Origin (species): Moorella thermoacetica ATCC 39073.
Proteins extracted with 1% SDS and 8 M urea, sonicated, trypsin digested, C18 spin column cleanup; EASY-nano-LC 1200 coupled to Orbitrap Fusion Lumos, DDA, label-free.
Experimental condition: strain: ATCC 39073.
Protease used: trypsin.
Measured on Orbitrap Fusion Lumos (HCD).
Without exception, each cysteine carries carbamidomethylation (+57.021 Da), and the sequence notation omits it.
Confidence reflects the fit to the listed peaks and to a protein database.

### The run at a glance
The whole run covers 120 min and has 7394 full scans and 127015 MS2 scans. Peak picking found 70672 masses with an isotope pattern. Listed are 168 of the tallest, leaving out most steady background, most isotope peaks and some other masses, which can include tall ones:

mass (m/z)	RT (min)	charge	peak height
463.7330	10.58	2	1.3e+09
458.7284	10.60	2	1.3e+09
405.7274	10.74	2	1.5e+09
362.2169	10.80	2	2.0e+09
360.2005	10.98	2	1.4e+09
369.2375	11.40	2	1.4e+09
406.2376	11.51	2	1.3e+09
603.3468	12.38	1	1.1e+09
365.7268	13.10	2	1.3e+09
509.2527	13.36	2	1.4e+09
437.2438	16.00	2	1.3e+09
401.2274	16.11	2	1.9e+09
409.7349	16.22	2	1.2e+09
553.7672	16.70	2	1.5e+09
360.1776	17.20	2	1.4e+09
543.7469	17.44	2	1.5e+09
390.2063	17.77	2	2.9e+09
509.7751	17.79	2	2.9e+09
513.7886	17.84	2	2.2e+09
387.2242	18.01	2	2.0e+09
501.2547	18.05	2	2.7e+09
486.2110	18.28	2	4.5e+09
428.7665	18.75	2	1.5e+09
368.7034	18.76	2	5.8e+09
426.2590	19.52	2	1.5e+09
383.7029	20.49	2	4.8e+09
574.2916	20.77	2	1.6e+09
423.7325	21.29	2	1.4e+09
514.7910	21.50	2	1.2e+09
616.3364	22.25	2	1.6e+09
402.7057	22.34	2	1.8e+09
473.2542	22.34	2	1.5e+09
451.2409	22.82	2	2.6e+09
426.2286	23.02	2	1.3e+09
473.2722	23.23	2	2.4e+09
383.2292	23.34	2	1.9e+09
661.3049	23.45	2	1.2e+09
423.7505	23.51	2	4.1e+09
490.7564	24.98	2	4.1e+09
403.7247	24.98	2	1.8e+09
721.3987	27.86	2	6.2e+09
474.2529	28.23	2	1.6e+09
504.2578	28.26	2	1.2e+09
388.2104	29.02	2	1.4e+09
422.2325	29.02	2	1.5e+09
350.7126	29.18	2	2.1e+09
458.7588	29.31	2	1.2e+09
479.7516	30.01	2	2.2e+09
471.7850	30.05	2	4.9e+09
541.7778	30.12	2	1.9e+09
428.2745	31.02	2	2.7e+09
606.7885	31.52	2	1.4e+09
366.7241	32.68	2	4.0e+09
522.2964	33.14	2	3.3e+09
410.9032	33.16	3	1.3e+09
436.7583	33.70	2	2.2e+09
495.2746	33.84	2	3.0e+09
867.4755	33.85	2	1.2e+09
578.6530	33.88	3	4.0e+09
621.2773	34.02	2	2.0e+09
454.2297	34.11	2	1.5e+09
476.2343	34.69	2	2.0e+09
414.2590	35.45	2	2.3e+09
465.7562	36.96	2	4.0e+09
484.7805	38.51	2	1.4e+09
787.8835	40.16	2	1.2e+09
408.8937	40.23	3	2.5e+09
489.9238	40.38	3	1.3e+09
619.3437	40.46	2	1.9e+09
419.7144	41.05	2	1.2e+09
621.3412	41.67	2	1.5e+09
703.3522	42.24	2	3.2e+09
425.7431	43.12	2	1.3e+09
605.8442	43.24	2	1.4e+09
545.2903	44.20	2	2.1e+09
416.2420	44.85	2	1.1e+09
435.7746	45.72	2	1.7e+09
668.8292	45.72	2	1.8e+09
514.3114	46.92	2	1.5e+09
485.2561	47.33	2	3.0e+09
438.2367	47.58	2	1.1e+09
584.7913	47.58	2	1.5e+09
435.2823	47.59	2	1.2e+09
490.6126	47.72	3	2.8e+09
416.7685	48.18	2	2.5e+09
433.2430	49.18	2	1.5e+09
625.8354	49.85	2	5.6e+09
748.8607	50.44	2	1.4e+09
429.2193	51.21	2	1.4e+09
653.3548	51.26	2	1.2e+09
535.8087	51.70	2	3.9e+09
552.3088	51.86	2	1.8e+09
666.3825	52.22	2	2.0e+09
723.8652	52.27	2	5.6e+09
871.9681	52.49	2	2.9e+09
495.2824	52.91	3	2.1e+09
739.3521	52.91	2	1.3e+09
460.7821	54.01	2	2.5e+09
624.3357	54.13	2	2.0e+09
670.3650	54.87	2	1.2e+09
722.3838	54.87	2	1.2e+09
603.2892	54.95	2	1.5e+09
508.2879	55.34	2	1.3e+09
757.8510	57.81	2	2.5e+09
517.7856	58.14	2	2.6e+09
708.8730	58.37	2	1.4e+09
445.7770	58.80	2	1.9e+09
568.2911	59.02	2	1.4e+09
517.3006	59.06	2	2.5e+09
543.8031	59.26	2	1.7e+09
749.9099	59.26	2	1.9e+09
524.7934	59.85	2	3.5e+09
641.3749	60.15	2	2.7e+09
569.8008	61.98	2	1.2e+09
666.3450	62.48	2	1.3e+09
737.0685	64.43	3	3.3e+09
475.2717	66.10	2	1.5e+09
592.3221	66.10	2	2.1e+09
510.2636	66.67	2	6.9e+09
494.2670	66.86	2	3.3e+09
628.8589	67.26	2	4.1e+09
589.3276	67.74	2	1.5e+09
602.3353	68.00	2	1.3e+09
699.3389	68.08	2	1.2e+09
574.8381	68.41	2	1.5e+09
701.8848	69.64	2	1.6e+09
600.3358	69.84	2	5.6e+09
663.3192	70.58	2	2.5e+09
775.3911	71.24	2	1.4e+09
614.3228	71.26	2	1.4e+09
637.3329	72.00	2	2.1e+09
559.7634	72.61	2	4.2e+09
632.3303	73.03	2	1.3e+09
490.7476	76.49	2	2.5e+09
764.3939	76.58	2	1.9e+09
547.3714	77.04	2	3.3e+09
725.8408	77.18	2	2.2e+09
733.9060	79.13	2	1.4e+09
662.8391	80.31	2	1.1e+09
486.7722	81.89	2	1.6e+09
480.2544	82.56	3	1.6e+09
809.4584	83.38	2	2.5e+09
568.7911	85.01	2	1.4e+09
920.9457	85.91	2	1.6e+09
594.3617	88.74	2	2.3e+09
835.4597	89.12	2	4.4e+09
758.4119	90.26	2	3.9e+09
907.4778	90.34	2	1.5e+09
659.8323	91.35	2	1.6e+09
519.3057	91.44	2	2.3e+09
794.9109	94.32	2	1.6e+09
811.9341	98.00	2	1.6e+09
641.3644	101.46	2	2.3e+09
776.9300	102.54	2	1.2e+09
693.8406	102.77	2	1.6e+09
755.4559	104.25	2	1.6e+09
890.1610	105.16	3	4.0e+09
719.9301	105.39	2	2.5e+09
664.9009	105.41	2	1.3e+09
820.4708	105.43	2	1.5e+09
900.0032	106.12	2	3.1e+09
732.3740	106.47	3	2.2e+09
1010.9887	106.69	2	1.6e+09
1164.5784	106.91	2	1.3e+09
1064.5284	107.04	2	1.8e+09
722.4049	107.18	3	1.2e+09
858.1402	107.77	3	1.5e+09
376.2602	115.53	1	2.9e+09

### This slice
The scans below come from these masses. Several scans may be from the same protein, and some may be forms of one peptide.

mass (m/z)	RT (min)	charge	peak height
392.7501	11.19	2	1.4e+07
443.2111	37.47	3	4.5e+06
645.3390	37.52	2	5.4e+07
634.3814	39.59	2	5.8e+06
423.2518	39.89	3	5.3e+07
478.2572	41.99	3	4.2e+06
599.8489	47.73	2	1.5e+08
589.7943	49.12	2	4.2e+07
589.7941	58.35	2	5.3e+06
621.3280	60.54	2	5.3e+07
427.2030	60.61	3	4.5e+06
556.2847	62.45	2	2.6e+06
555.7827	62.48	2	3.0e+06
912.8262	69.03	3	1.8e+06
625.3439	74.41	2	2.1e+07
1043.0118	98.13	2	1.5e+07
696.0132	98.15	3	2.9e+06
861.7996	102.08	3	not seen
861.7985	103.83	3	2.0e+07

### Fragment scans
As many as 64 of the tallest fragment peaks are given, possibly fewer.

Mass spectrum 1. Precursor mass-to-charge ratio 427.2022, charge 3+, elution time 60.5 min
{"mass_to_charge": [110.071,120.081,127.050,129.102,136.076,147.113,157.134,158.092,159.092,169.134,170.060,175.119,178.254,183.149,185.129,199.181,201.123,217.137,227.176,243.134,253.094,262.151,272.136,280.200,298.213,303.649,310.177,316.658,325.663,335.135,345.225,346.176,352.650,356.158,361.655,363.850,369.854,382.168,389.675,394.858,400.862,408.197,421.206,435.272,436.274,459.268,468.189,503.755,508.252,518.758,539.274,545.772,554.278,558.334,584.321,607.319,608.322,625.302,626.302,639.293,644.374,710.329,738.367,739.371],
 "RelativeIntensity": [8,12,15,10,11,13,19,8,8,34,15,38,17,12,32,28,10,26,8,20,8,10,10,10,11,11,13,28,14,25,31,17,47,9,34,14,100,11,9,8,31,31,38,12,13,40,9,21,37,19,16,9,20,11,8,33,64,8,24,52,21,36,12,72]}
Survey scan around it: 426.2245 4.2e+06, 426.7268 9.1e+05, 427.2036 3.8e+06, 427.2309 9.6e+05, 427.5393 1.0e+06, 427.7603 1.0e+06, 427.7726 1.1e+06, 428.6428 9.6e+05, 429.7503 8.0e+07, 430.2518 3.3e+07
Match: GDAGSPIGLEGLR plus a calcium ion in place of two protons (+37.947 Da), site not determined
Match probability: 0.40
Close rivals: none
Source protein: Thiamine-phosphate synthase (thiE, Q2RGI8), if the peptide is right
What each peak is:
158.092 y(1)-17
175.119 y(1)
345.225 y(3)
346.176 y(10)^3
369.854 y(11)^3
408.197 y(12)^3
518.758 y(10)^2
554.278 y(11)^2
625.302 y(5)

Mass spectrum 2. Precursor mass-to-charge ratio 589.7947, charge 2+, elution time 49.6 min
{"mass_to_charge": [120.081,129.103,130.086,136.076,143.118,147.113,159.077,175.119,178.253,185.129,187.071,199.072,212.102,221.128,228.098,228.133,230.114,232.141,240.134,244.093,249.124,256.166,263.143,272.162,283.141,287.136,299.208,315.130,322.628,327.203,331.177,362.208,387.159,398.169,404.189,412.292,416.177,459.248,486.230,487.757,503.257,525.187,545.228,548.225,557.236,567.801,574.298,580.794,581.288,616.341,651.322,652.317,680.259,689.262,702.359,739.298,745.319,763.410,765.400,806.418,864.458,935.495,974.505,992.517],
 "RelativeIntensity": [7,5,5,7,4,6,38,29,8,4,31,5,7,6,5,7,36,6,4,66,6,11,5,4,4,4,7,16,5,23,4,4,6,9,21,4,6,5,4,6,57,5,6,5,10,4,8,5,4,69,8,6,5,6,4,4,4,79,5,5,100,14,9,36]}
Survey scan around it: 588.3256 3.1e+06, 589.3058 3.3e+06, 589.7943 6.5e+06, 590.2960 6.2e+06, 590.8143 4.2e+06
Match: DAGATFIVNDR
Match probability: 0.99
Close rivals: none
Source protein: Thiamine-phosphate synthase (thiE, Q2RGI8)
What each peak is:
120.081 immonium F
159.077 a(2)
175.119 y(1)
187.071 b(2)
212.102 internal GAT-18
221.128 internal TF-28
230.114 internal GAT
244.093 b(3)
249.124 internal TF
287.136 a(4)
315.130 b(4)
327.203 internal IVN
362.208 internal TFI
387.159 y(3)-17
398.169 b(5)-18
404.189 y(3)
416.177 b(5)
459.248 y(8)-18^2
486.230 y(4)-17
487.757 y(9)-18^2
503.257 y(4)
580.794 prec-18^2
616.341 y(5)
763.410 y(6)
864.458 y(7)
935.495 y(8)
974.505 y(9)-18
992.517 y(9)

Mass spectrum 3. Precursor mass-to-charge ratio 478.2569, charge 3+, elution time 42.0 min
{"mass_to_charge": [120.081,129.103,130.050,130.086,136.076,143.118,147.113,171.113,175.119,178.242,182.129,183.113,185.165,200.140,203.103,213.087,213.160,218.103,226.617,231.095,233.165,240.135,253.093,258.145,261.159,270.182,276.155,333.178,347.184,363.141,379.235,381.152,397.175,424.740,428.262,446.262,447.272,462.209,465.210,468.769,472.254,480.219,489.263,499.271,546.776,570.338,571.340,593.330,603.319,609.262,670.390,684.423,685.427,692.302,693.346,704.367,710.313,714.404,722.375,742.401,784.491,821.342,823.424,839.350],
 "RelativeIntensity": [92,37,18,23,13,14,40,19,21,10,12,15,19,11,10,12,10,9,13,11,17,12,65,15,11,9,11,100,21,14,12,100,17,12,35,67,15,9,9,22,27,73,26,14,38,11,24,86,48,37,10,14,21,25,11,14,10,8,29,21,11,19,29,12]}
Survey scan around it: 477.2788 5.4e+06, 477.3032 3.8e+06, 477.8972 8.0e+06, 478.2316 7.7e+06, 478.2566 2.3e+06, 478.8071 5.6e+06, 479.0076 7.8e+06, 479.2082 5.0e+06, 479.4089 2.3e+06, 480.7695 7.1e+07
Match: QVIDELGYRPSR
Match probability: 0.80
Close rivals: none
Source protein: Transcriptional regulator, LacI family (Moth_1262, Q2RJ13), if the peptide is right
What each peak is:
136.076 immonium Y
175.119 y(1)
200.140 a(2)
424.740 y(7)^2
472.254 prec-18^3
489.263 y(8)^2
546.776 y(9)^2
603.319 y(10)^2

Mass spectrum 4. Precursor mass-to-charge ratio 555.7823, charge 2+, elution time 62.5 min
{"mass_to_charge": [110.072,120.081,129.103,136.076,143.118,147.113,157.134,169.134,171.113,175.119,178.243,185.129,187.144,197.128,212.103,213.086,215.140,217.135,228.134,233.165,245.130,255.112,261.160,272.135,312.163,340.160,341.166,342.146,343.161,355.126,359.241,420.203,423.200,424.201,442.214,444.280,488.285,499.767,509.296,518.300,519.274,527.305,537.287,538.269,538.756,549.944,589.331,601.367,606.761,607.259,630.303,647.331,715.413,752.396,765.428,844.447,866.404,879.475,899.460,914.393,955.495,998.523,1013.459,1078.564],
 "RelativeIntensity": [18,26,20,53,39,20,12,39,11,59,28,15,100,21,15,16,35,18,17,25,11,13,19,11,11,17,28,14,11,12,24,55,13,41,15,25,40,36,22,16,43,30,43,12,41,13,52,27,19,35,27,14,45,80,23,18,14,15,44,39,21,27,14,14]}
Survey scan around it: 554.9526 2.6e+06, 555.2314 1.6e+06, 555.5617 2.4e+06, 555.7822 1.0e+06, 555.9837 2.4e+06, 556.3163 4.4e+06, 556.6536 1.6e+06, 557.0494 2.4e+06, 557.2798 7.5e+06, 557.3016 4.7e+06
Match: NPFYAELTR
Match probability: 0.99
Close rivals: none
Source protein: Transcriptional regulator, LacI family (Moth_1262, Q2RJ13)
What each peak is:
120.081 immonium F
136.076 immonium Y
175.119 y(1)
212.103 b(2)
342.146 b(3)-17
589.331 y(5)
752.396 y(6)
899.460 y(7)
Looks chimeric with: TILFLAQNPSHPSLK [z=3] - y(1) 147.113, b(2) 215.140, y(4) 444.280, y(7) 765.428, y(8) 879.475, y(10) 1078.564

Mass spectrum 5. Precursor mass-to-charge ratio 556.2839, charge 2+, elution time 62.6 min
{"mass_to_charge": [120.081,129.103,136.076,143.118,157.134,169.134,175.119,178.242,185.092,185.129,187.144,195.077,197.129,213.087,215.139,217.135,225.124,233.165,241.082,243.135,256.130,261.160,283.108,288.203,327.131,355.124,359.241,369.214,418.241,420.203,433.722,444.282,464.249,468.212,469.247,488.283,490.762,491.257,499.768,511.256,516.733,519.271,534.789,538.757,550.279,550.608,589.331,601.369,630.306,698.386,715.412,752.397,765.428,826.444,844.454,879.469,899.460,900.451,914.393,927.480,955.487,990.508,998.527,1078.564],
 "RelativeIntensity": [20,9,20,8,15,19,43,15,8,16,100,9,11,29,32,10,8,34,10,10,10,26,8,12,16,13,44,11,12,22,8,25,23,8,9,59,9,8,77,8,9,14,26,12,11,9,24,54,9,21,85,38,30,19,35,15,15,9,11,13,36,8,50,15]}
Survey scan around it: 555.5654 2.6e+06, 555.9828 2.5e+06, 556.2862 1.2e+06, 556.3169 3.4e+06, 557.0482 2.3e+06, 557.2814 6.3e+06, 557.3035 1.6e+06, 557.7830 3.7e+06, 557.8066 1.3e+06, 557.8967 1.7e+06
Match: NPFYAELTR selected as M+1
Match probability: 0.80
Close rivals: none
Source protein: Transcriptional regulator, LacI family (Moth_1262, Q2RJ13), if the peptide is right
What each peak is:
120.081 immonium F
136.076 immonium Y
175.119 y(1)
195.077 b(2)-17
589.331 y(5)
752.397 y(6)
899.460 y(7)

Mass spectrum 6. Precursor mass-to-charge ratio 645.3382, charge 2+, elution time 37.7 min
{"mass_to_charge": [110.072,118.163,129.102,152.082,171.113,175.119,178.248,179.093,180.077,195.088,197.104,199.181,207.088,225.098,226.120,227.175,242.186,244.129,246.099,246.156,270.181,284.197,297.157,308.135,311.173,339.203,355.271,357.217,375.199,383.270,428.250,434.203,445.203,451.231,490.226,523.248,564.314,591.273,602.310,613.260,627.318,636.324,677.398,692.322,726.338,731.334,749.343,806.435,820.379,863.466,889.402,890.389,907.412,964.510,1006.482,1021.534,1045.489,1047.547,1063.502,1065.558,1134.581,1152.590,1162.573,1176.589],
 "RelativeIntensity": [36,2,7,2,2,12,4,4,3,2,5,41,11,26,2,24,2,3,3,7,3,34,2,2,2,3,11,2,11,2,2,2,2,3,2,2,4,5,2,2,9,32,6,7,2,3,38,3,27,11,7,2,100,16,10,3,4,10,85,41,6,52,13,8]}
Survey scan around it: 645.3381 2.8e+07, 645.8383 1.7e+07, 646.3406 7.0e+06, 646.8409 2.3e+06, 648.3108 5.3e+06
Match: ILGVSAGTTDEAR
Match probability: 0.99
Close rivals: none
Source protein: Thiamine-phosphate synthase (thiE, Q2RGI8)
What each peak is:
171.113 internal LG
175.119 y(1)
199.181 a(2)
226.120 internal GVS-18
227.175 b(2)
244.129 internal GVS
246.156 y(2)
270.181 internal LGV
284.197 b(3)
355.271 a(4)
375.199 y(3)
383.270 b(4)
445.203 y(9)-18^2
490.226 y(4)
523.248 y(11)-18^2
591.273 y(5)
692.322 y(6)
731.334 y(7)-18
749.343 y(7)
820.379 y(8)
889.402 y(9)-18
890.389 y(9)-17
907.412 y(9)
1006.482 y(10)
1045.489 y(11)-18
1063.502 y(11)
1176.589 y(12)
Looks chimeric with: HSTTGEILFER [z=2] - b(2) 225.098, y(3) 451.231, y(4) 564.314, b(6) 613.260, y(5) 677.398, b(7) 726.338, y(7) 863.466, y(8) 964.510, y(9) 1065.558, y(10) 1152.590

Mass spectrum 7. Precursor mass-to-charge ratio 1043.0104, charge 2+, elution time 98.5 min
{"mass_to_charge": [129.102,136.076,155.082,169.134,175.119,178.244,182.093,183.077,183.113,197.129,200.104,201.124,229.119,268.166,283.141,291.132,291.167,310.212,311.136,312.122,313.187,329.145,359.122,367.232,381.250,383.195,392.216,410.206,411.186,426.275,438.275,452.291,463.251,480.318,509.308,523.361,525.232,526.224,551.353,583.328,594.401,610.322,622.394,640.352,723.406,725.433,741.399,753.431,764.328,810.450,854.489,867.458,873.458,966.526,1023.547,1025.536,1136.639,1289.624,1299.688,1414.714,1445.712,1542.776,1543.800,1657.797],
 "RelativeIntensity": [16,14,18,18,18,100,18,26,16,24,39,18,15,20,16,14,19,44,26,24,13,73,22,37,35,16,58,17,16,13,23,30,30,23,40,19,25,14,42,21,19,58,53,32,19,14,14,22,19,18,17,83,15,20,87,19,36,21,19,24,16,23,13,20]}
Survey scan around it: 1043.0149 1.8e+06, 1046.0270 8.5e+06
Match: QAEVDGADYLGVGSIFATGSK
Match probability: 0.99
Close rivals: none
Source protein: Thiamine-phosphate synthase (thiE, Q2RGI8)
What each peak is:
129.102 y(1)-18
136.076 immonium Y
182.093 b(2)-18
183.077 b(2)-17
183.113 internal SI-18
200.104 b(2)
201.124 internal SI
229.119 internal EV
291.167 y(3)
311.136 b(3)-18
312.122 b(3)-17
329.145 b(3)
359.122 internal DGAD
392.216 y(4)
410.206 b(4)-18
411.186 b(4)-17
463.251 y(5)
525.232 b(5)-18
526.224 b(5)-17
610.322 y(6)
723.406 y(7)
810.450 y(8)
867.458 y(9)
966.526 y(10)
1023.547 y(11)
1136.639 y(12)
1299.688 y(13)
1414.714 y(14)
1542.776 y(16)
1657.797 y(17)

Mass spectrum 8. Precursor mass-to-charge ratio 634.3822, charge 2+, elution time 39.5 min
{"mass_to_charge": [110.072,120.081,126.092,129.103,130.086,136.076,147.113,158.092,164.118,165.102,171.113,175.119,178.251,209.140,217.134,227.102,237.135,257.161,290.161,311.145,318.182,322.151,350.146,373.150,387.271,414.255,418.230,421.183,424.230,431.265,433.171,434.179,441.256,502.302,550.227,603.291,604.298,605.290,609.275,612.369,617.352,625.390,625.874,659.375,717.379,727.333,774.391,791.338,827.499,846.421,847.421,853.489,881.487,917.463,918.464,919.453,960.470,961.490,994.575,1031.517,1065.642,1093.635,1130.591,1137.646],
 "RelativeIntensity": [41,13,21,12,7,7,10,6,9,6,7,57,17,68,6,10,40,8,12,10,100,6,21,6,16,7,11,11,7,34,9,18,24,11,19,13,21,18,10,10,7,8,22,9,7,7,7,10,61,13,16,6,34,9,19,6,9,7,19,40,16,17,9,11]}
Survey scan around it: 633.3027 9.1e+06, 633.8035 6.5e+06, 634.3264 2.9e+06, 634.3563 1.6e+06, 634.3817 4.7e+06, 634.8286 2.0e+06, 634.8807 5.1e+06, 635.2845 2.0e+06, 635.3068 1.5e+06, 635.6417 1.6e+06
Match: LGGGRPTLELVR
Match probability: 0.90
Close rivals: none
Source protein: Thiamine-phosphate synthase (thiE, Q2RGI8)
What each peak is:
158.092 y(1)-17
171.113 b(2)
175.119 y(1)
257.161 y(2)-17
387.271 y(3)
414.255 y(7)^2
424.230 b(5)-17
441.256 b(5)
612.369 y(5)-17
625.874 prec-17^2
827.499 y(7)
853.489 a(9)
881.487 b(9)
994.575 b(10)
1065.642 a(11)
1093.635 b(11)
1137.646 y(11)-17

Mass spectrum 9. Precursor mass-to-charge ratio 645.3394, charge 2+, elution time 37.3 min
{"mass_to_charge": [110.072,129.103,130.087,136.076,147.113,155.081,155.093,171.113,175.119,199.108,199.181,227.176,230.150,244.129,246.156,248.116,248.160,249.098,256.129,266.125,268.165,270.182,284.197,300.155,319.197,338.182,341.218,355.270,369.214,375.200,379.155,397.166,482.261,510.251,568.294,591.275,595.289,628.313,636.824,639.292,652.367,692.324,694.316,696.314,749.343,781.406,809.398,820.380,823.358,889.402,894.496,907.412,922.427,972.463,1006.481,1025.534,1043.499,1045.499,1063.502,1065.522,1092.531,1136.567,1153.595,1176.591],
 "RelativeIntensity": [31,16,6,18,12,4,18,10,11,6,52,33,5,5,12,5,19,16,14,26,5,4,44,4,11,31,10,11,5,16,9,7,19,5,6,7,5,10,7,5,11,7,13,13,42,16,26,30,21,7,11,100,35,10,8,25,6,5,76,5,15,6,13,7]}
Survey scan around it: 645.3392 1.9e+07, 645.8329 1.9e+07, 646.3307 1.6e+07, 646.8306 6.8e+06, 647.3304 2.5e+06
The same precursor as scan 6 and at about the same time. The peaks in common include scan 6's y(5), y(6), y(7), y(8), y(9), y(10), y(11) and y(12).
Match: ILGVSAGTTDEAR
Match probability: 0.99
Close rivals: none
Source protein: Thiamine-phosphate synthase (thiE, Q2RGI8)
What each peak is:
171.113 internal LG
175.119 y(1)
199.181 a(2)
227.176 b(2)
244.129 internal GVS
246.156 y(2)
270.182 internal LGV
284.197 b(3)
375.200 y(3)
591.275 y(5)
636.824 prec-17^2
692.324 y(6)
749.343 y(7)
820.380 y(8)
889.402 y(9)-18
907.412 y(9)
1006.481 y(10)
1045.499 y(11)-18
1063.502 y(11)
1176.591 y(12)
Looks chimeric with: HQMLEGIYATK [z=2] - y(1) 147.113, y(2) 248.160, b(2) 266.125, y(3) 319.197, b(3) 397.166, y(4) 482.261, b(4) 510.251, b(5) 639.292, y(6) 652.367, b(6) 696.314, y(7) 781.406, b(7) 809.398, y(8) 894.496, b(8) 972.463, y(9) 1025.534, b(9) 1043.499, y(10) 1153.595

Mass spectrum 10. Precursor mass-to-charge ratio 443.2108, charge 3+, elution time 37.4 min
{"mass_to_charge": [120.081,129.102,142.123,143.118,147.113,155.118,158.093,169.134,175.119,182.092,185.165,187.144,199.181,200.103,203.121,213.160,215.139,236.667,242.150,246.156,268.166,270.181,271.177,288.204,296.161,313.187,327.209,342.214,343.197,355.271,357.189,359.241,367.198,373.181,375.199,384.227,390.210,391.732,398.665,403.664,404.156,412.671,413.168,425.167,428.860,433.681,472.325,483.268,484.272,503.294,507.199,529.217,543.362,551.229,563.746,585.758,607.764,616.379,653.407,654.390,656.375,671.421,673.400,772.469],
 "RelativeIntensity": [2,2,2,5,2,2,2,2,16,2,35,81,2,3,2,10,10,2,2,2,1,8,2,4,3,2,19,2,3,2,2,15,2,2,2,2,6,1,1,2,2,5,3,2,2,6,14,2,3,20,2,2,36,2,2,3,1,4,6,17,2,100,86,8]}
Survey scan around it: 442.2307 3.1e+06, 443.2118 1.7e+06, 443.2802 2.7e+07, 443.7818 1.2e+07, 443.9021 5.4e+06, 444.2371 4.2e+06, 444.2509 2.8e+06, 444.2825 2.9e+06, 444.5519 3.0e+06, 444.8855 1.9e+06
Match: unidentified

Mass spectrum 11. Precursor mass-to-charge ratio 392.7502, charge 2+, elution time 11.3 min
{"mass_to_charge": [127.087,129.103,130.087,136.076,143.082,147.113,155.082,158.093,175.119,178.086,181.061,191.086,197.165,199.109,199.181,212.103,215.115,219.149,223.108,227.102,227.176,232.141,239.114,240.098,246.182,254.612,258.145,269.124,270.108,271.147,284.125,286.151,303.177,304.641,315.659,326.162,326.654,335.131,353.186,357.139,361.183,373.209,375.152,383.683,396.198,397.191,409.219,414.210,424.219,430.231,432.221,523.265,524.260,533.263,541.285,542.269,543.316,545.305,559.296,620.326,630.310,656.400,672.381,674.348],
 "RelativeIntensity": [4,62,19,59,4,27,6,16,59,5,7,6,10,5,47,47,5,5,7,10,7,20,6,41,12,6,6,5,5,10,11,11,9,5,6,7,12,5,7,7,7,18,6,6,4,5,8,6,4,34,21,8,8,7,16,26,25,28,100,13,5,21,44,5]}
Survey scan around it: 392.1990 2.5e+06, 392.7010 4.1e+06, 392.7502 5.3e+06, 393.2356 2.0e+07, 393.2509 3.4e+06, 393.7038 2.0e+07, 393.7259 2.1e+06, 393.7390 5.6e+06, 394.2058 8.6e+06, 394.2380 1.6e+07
Match: KLLGPEK
Match probability: 0.90
Close rivals: none
Source protein: Thiamine-phosphate synthase (thiE, Q2RGI8)
What each peak is:
129.103 y(1)-18
130.087 y(1)-17
147.113 y(1)
258.145 y(2)-18
373.209 y(3)
430.231 y(4)
543.316 y(5)
656.400 y(6)

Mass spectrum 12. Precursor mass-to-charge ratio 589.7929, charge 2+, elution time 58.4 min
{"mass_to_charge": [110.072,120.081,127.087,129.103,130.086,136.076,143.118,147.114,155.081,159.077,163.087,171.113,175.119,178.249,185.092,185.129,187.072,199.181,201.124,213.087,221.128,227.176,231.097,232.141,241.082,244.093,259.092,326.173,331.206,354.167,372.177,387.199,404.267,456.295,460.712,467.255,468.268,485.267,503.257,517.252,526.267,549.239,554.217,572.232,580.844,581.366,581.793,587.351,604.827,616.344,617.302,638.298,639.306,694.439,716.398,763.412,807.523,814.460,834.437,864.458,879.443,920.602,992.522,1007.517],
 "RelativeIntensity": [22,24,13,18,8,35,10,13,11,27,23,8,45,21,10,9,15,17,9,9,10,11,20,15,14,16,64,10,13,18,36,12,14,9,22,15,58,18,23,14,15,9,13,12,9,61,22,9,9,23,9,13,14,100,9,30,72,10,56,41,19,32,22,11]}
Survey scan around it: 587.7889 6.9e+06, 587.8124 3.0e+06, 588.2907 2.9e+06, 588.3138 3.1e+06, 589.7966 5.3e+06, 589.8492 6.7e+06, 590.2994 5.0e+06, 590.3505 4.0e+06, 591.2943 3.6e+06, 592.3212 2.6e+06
The same precursor as scan 2, but 9 min later. The peaks in common include scan 2's b(2), b(3), y(1), y(4), y(5), y(6), y(7) and y(9).
Match: DAGATFIVNDR
Match probability: 0.99
Close rivals: none
Source protein: Thiamine-phosphate synthase (thiE, Q2RGI8)
What each peak is:
120.081 immonium F
159.077 a(2)
175.119 y(1)
187.072 b(2)
244.093 b(3)
503.257 y(4)
616.344 y(5)
763.412 y(6)
864.458 y(7)
992.522 y(9)
Looks chimeric with: EEIILLHVGR [z=2] - y(2) 232.141, b(2) 259.092, b(3) 372.177, y(4) 468.268, y(6) 694.439, y(7) 807.523, y(8) 920.602

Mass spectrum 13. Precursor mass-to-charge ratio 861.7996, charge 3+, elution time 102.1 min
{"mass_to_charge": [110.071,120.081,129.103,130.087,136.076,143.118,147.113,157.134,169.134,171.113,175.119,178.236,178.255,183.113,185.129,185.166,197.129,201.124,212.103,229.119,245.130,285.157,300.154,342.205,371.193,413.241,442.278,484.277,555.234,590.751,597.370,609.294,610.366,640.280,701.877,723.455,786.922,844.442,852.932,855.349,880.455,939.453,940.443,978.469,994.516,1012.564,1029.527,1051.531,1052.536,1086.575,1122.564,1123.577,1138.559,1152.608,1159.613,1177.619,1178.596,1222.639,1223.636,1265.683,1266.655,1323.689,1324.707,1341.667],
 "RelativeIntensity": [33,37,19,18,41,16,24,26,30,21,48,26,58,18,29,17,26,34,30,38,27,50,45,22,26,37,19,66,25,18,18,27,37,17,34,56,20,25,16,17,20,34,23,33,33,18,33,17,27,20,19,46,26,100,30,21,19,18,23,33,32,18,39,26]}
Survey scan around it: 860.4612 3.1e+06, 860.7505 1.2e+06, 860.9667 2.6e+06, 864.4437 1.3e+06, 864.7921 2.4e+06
Match: LDIALAVEADGLHIGQEDLPAPVAR
Match probability: 0.99
Close rivals: none
Source protein: Thiamine-phosphate synthase (thiE, Q2RGI8)
What each peak is:
110.071 immonium H
175.119 y(1)
201.124 a(2)
229.119 b(2)
300.154 internal DIA
342.205 b(3)
371.193 internal AVEA
413.241 b(4)
442.278 y(4)
597.370 b(6)
610.366 y(6)
701.877 y(13)^2
723.455 y(7)
786.922 y(15)^2
844.442 y(16)^2
1029.527 y(20)^2
1152.608 y(11)
1265.683 y(12)
Looks chimeric with: LGNITVALSLEGFEEK [z=2] - y(1) 147.113, b(2) 171.113, b(3) 285.157, y(5) 609.294, y(9) 1051.531, y(10) 1122.564

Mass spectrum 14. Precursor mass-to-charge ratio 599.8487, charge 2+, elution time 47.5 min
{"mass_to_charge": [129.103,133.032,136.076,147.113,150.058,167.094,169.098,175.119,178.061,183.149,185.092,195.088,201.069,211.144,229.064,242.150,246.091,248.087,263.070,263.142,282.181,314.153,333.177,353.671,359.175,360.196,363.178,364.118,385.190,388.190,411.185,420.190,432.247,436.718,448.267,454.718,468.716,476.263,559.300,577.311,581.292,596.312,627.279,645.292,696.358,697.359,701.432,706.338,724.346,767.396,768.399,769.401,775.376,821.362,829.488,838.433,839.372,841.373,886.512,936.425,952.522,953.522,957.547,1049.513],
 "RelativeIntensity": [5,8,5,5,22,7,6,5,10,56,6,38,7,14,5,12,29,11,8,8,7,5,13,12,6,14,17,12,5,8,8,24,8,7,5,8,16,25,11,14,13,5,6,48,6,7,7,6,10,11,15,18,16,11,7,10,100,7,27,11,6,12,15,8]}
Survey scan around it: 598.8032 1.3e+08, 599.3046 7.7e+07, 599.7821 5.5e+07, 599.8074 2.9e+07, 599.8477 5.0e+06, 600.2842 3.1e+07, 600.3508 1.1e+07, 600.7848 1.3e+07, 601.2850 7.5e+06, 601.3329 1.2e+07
Match: GALAGGATAIQLR
Match probability: 0.90
Close rivals: none
Source protein: Thiamine-phosphate synthase (thiE, Q2RGI8)
What each peak is:
175.119 y(1)
242.150 b(3)
701.432 y(6)
829.488 y(8)
886.512 y(9)
957.547 y(10)
Looks chimeric with: GHPALTM[Oxidation]DPIM [z=2] - y(1) 150.058, b(2) 195.088, y(2) 263.142, y(3) 360.196, b(4) 363.178, b(5) 476.263, b(6) 577.311, b(7) 724.346, b(8) 839.372, b(9) 936.425, b(10) 1049.513

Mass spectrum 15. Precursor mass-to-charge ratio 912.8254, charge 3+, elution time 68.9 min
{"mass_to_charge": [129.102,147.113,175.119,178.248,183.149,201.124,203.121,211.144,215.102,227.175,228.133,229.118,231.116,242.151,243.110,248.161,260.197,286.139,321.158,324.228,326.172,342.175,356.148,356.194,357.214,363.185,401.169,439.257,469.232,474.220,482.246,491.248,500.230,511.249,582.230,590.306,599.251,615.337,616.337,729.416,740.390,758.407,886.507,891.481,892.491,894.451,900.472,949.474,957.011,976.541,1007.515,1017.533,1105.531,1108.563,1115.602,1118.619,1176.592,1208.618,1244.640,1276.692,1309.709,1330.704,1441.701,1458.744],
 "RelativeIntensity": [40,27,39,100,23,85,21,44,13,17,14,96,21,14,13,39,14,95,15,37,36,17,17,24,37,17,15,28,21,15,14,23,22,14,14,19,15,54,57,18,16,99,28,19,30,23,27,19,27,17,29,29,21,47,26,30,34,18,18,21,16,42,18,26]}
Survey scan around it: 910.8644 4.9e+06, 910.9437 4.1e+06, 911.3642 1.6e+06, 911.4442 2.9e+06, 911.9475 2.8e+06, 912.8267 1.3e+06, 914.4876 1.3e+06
Match: VEGVDPLILNQVQSQTQKPAVQDTK selected as M+1
Match probability: 0.99
Close rivals: none
Source protein: Flagellar protein FlaG protein (Moth_0764, Q2RKF7)
What each peak is:
129.102 y(1)-18
147.113 y(1)
183.149 internal PL-28
201.124 a(2)
211.144 internal PL
215.102 internal VD
227.175 internal LI
228.133 internal LN
229.118 b(2)
243.110 internal NQ
248.161 y(2)
286.139 b(3)
324.228 internal PLI
326.172 internal DPL
342.175 internal NQV
356.194 internal LNQ
363.185 y(3)
401.169 internal EGVD
439.257 internal DPLI
474.220 y(4)-17
491.248 y(4)
500.230 b(5)
511.249 internal PAVQD
590.306 y(5)
740.390 y(7)-18
758.407 y(7)
886.507 y(8)
900.472 y(16)^2
957.011 y(17)^2
1115.602 y(10)
1118.619 y(20)^2
1244.640 b(23)^2
1309.709 y(24)-18^2
1330.704 y(12)
1441.701 y(13)-17
1458.744 y(13)

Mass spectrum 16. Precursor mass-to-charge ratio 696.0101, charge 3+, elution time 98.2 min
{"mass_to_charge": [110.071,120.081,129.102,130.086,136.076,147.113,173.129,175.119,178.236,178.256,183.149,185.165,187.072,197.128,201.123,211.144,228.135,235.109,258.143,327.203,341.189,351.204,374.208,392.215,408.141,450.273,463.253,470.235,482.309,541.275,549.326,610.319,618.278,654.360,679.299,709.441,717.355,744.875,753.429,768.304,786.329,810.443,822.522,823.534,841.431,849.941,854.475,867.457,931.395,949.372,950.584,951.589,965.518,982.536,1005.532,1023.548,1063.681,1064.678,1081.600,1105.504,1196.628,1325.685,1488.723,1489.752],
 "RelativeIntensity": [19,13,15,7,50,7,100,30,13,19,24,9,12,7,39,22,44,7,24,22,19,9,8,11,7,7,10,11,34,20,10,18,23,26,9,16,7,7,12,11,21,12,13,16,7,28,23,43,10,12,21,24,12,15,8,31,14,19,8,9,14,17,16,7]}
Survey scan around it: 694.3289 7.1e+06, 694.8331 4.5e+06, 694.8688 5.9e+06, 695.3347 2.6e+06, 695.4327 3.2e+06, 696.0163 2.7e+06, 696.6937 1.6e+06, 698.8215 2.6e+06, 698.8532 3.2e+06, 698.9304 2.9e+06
Match: QAEVDGADYLGVGSIFATGSK selected as M+1
Match probability: 0.90
Close rivals: none
Source protein: Thiamine-phosphate synthase (thiE, Q2RGI8)
What each peak is:
120.081 immonium F
129.102 y(1)-18
130.086 y(1)-17
136.076 immonium Y
147.113 y(1)
258.143 internal GSI
327.203 internal LGVG
374.208 y(4)-18
392.215 y(4)
463.253 y(5)
610.319 y(6)
786.329 b(8)
810.443 y(8)
867.457 y(9)
1005.532 y(11)-18
1023.548 y(11)

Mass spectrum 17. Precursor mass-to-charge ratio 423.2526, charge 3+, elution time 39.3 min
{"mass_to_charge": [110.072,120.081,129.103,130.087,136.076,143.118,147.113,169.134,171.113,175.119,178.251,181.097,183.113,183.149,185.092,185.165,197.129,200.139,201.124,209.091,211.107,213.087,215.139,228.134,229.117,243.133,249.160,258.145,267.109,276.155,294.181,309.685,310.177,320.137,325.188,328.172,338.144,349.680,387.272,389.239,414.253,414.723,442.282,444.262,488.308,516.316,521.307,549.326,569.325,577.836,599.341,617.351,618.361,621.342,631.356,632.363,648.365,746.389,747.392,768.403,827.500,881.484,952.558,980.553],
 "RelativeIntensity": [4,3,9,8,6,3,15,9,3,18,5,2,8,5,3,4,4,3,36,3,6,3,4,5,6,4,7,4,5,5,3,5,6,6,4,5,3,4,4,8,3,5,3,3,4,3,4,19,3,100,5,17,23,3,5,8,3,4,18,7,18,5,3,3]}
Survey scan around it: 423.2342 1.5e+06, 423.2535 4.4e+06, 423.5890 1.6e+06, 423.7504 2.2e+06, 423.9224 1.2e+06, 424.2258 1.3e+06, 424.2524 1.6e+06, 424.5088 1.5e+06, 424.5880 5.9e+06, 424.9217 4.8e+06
The same neutral mass as scan 8, at another charge and at about the same time. Shared peaks include scan 8's b(2), b(9), y(1), y(3), y(7) and y(7)^2.
Match: LGGGRPTLELVR
Match probability: 0.90
Close rivals: none
Source protein: Thiamine-phosphate synthase (thiE, Q2RGI8)
What each peak is:
143.118 a(2)
171.113 b(2)
175.119 y(1)
200.139 a(3)
228.134 b(3)
328.172 internal GGGR
387.272 y(3)
414.253 y(7)^2
516.316 y(4)
549.326 y(10)^2
569.325 y(11)-17^2
577.836 y(11)^2
621.342 b(7)-18
827.500 y(7)
881.484 b(9)

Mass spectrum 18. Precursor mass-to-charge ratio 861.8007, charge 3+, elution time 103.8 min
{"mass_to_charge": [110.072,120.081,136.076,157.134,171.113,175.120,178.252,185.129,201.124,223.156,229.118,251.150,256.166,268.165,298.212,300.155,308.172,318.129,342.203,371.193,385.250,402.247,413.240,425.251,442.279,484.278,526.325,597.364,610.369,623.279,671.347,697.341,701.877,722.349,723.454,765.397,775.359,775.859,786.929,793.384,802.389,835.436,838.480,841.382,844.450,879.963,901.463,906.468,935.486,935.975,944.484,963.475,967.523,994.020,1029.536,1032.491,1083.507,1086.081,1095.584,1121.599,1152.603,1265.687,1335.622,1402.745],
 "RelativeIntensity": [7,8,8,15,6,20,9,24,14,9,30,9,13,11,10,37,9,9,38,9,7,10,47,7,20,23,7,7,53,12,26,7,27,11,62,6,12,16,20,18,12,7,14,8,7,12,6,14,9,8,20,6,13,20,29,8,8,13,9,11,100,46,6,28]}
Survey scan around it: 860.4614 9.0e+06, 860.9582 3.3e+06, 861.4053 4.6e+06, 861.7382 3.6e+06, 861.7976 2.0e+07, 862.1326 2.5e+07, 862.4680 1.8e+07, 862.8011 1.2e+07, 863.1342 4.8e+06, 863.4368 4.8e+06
The same precursor as scan 13, but 2 min later. Recurring here: scan 13's y(6), y(7), y(11), y(12), y(13)^2, y(15)^2, y(16)^2 and y(20)^2.
Match: LDIALAVEADGLHIGQEDLPAPVAR
Match probability: 0.99
Close rivals: none
Source protein: Thiamine-phosphate synthase (thiE, Q2RGI8)
What each peak is:
110.072 immonium H
157.134 internal IA-28
171.113 internal AV
175.120 y(1)
185.129 internal IA
201.124 a(2)
223.156 internal LH-28
229.118 b(2)
251.150 internal LH
256.166 internal ALA
268.165 internal APV
298.212 internal IAL
300.155 internal DIA
308.172 internal GLH
342.203 b(3)
371.193 internal AVEA
413.240 b(4)
425.251 y(4)-17
442.279 y(4)
526.325 b(5)
597.364 b(6)
610.369 y(6)
701.877 y(13)^2
723.454 y(7)
786.929 y(15)^2
835.436 y(16)-18^2
838.480 y(8)
844.450 y(16)^2
879.963 y(17)^2
935.486 y(18)-18^2
935.975 y(18)-17^2
944.484 y(18)^2
967.523 y(9)
994.020 y(19)^2
1029.536 y(20)^2
1086.081 y(21)^2
1095.584 y(10)
1121.599 y(22)^2
1152.603 y(11)
1265.687 y(12)
1402.745 y(13)

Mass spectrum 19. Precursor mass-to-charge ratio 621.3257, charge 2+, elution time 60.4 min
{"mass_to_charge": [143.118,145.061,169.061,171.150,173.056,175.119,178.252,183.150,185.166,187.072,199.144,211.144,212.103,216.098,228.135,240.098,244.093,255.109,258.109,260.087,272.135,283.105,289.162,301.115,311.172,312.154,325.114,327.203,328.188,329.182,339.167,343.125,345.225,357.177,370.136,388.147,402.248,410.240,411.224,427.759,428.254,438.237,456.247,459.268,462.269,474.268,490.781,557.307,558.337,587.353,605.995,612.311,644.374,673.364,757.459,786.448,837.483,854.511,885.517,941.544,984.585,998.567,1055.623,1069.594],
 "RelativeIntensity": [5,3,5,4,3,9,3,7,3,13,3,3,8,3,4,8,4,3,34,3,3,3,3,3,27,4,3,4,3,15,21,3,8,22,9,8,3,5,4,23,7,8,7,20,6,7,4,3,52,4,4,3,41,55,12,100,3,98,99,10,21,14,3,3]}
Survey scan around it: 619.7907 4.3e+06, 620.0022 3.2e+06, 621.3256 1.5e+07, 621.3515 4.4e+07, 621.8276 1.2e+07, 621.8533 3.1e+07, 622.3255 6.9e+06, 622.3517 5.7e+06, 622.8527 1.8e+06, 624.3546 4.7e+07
Match: GDAGSPIGLEGLR
Match probability: 0.99
Close rivals: none
Source protein: Thiamine-phosphate synthase (thiE, Q2RGI8)
What each peak is:
145.061 a(2)
173.056 b(2)
175.119 y(1)
216.098 a(3)
244.093 b(3)
283.105 b(4)-18
301.115 b(4)
345.225 y(3)
357.177 internal GLEG
370.136 b(5)-18
388.147 b(5)
427.759 y(8)^2
462.269 y(9)-18^2
474.268 y(4)
490.781 y(10)-18^2
587.353 y(5)
644.374 y(6)
757.459 y(7)
837.483 y(8)-17
854.511 y(8)
941.544 y(9)
998.567 y(10)
1069.594 y(11)

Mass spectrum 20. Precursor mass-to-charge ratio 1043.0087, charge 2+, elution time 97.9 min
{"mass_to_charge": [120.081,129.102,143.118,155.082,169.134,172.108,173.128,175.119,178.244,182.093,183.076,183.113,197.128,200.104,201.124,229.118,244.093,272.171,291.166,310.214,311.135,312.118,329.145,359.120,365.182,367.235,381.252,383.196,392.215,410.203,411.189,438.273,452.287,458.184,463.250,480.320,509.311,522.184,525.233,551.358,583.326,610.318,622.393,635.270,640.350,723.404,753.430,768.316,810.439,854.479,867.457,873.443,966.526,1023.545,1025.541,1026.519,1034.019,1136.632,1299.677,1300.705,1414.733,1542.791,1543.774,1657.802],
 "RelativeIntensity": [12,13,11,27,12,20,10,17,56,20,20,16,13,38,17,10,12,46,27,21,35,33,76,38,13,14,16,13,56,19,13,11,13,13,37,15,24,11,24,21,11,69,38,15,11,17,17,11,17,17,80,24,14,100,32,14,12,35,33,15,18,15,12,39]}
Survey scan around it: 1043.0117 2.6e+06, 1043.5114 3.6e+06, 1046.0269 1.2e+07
The same precursor as scan 7. Shared peaks include scan 7's y(9), y(10), y(11), y(12), y(13), y(14), y(16) and y(17).
Match: QAEVDGADYLGVGSIFATGSK
Match probability: 0.99
Close rivals: none
Source protein: Thiamine-phosphate synthase (thiE, Q2RGI8)
What each peak is:
120.081 immonium F
129.102 y(1)-18
172.108 a(2)
173.128 internal SI-28
182.093 b(2)-18
183.076 b(2)-17
183.113 internal SI-18
200.104 b(2)
201.124 internal SI
229.118 internal EV
244.093 internal DGA
291.166 y(3)
311.135 b(3)-18
312.118 b(3)-17
329.145 b(3)
359.120 internal DGAD
392.215 y(4)
410.203 b(4)-18
411.189 b(4)-17
463.250 y(5)
525.233 b(5)-18
610.318 y(6)
723.404 y(7)
768.316 b(8)-18
810.439 y(8)
867.457 y(9)
966.526 y(10)
1023.545 y(11)
1034.019 prec-18^2
1136.632 y(12)
1299.677 y(13)
1414.733 y(14)
1542.791 y(16)
1657.802 y(17)

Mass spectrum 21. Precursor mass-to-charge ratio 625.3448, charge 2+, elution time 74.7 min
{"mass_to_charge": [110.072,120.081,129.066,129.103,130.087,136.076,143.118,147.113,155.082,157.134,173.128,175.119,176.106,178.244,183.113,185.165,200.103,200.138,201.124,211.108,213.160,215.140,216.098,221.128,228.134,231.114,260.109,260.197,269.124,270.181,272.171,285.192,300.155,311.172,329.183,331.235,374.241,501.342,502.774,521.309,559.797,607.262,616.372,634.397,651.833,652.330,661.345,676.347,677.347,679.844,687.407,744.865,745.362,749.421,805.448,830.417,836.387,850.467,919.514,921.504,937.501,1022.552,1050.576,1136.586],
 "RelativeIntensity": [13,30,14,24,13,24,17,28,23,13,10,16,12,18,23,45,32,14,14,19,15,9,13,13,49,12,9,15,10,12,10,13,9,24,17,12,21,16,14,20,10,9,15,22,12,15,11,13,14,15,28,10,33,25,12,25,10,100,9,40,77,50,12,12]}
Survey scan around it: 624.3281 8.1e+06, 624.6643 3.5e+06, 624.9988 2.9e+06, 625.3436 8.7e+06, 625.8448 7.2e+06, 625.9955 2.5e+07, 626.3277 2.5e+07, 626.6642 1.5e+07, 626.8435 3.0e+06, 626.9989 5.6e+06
Match: LNTATDLFNIK
Match probability: 0.99
Close rivals: none
Source protein: Flagellar protein FlaG protein (Moth_0764, Q2RKF7)
What each peak is:
120.081 immonium F
129.103 y(1)-18
130.087 y(1)-17
147.113 y(1)
200.138 a(2)
211.108 b(2)-17
216.098 internal NT
228.134 b(2)
260.197 y(2)
311.172 b(3)-18
329.183 b(3)
374.241 y(3)
502.774 y(9)-18^2
521.309 y(4)
559.797 y(10)-18^2
634.397 y(5)
749.421 y(6)
850.467 y(7)
921.504 y(8)
1022.552 y(9)
1136.586 y(10)
Looks chimeric with: AGALSYADGLLAK [z=2] - b(2) 129.066, b(3) 200.103, y(3) 331.235, y(5) 501.342, y(7) 687.407, y(9) 937.501

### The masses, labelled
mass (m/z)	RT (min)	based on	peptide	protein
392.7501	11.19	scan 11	KLLGPEK	thiE
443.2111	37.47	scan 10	unlabelled	-
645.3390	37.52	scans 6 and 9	ILGVSAGTTDEAR	thiE
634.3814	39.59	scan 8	LGGGRPTLELVR	thiE
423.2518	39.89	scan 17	LGGGRPTLELVR	thiE
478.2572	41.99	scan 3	QVIDELGYRPSR (uncertain)	Transcriptional regulator, LacI family (Q2RJ13), if the peptide is right
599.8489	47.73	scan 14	GALAGGATAIQLR	thiE
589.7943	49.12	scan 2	DAGATFIVNDR	thiE
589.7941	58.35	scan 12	DAGATFIVNDR	thiE
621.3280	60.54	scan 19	GDAGSPIGLEGLR	thiE
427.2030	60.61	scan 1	GDAGSPIGLEGLR and a calcium ion in place of two protons (+37.947 Da), position not fixed by the fragments (only a guess)	thiE, if the peptide is right
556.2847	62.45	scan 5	NPFYAELTR selected as M+1 (uncertain)	Transcriptional regulator, LacI family (Q2RJ13), if the peptide is right
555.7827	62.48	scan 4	NPFYAELTR	Transcriptional regulator, LacI family (Q2RJ13)
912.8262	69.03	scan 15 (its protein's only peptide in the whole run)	VEGVDPLILNQVQSQTQKPAVQDTK selected as M+1	Flagellar protein FlaG protein (Q2RKF7) (rests on one peptide)
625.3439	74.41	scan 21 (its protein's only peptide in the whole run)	LNTATDLFNIK	Flagellar protein FlaG protein (Q2RKF7) (rests on one peptide)
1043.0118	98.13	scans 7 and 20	QAEVDGADYLGVGSIFATGSK	thiE
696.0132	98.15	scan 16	QAEVDGADYLGVGSIFATGSK selected as M+1	thiE
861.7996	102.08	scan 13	LDIALAVEADGLHIGQEDLPAPVAR	thiE
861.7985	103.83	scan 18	LDIALAVEADGLHIGQEDLPAPVAR	thiE

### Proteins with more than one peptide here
- Scans 2, 6, 7, 8, 9, 11, 12, 13, 14, 16, 17, 18, 19 and 20: 8 peptides of Thiamine-phosphate synthase (thiE, Q2RGI8). These scans cover residues 14-38 and 60-149 of its 210 residues. Scan 1 may belong here too.
- Scans 15 and 21: 2 peptides of Flagellar protein FlaG protein (Moth_0764, Q2RKF7). These scans cover residues 3-27 and 58-68 of its 120 residues.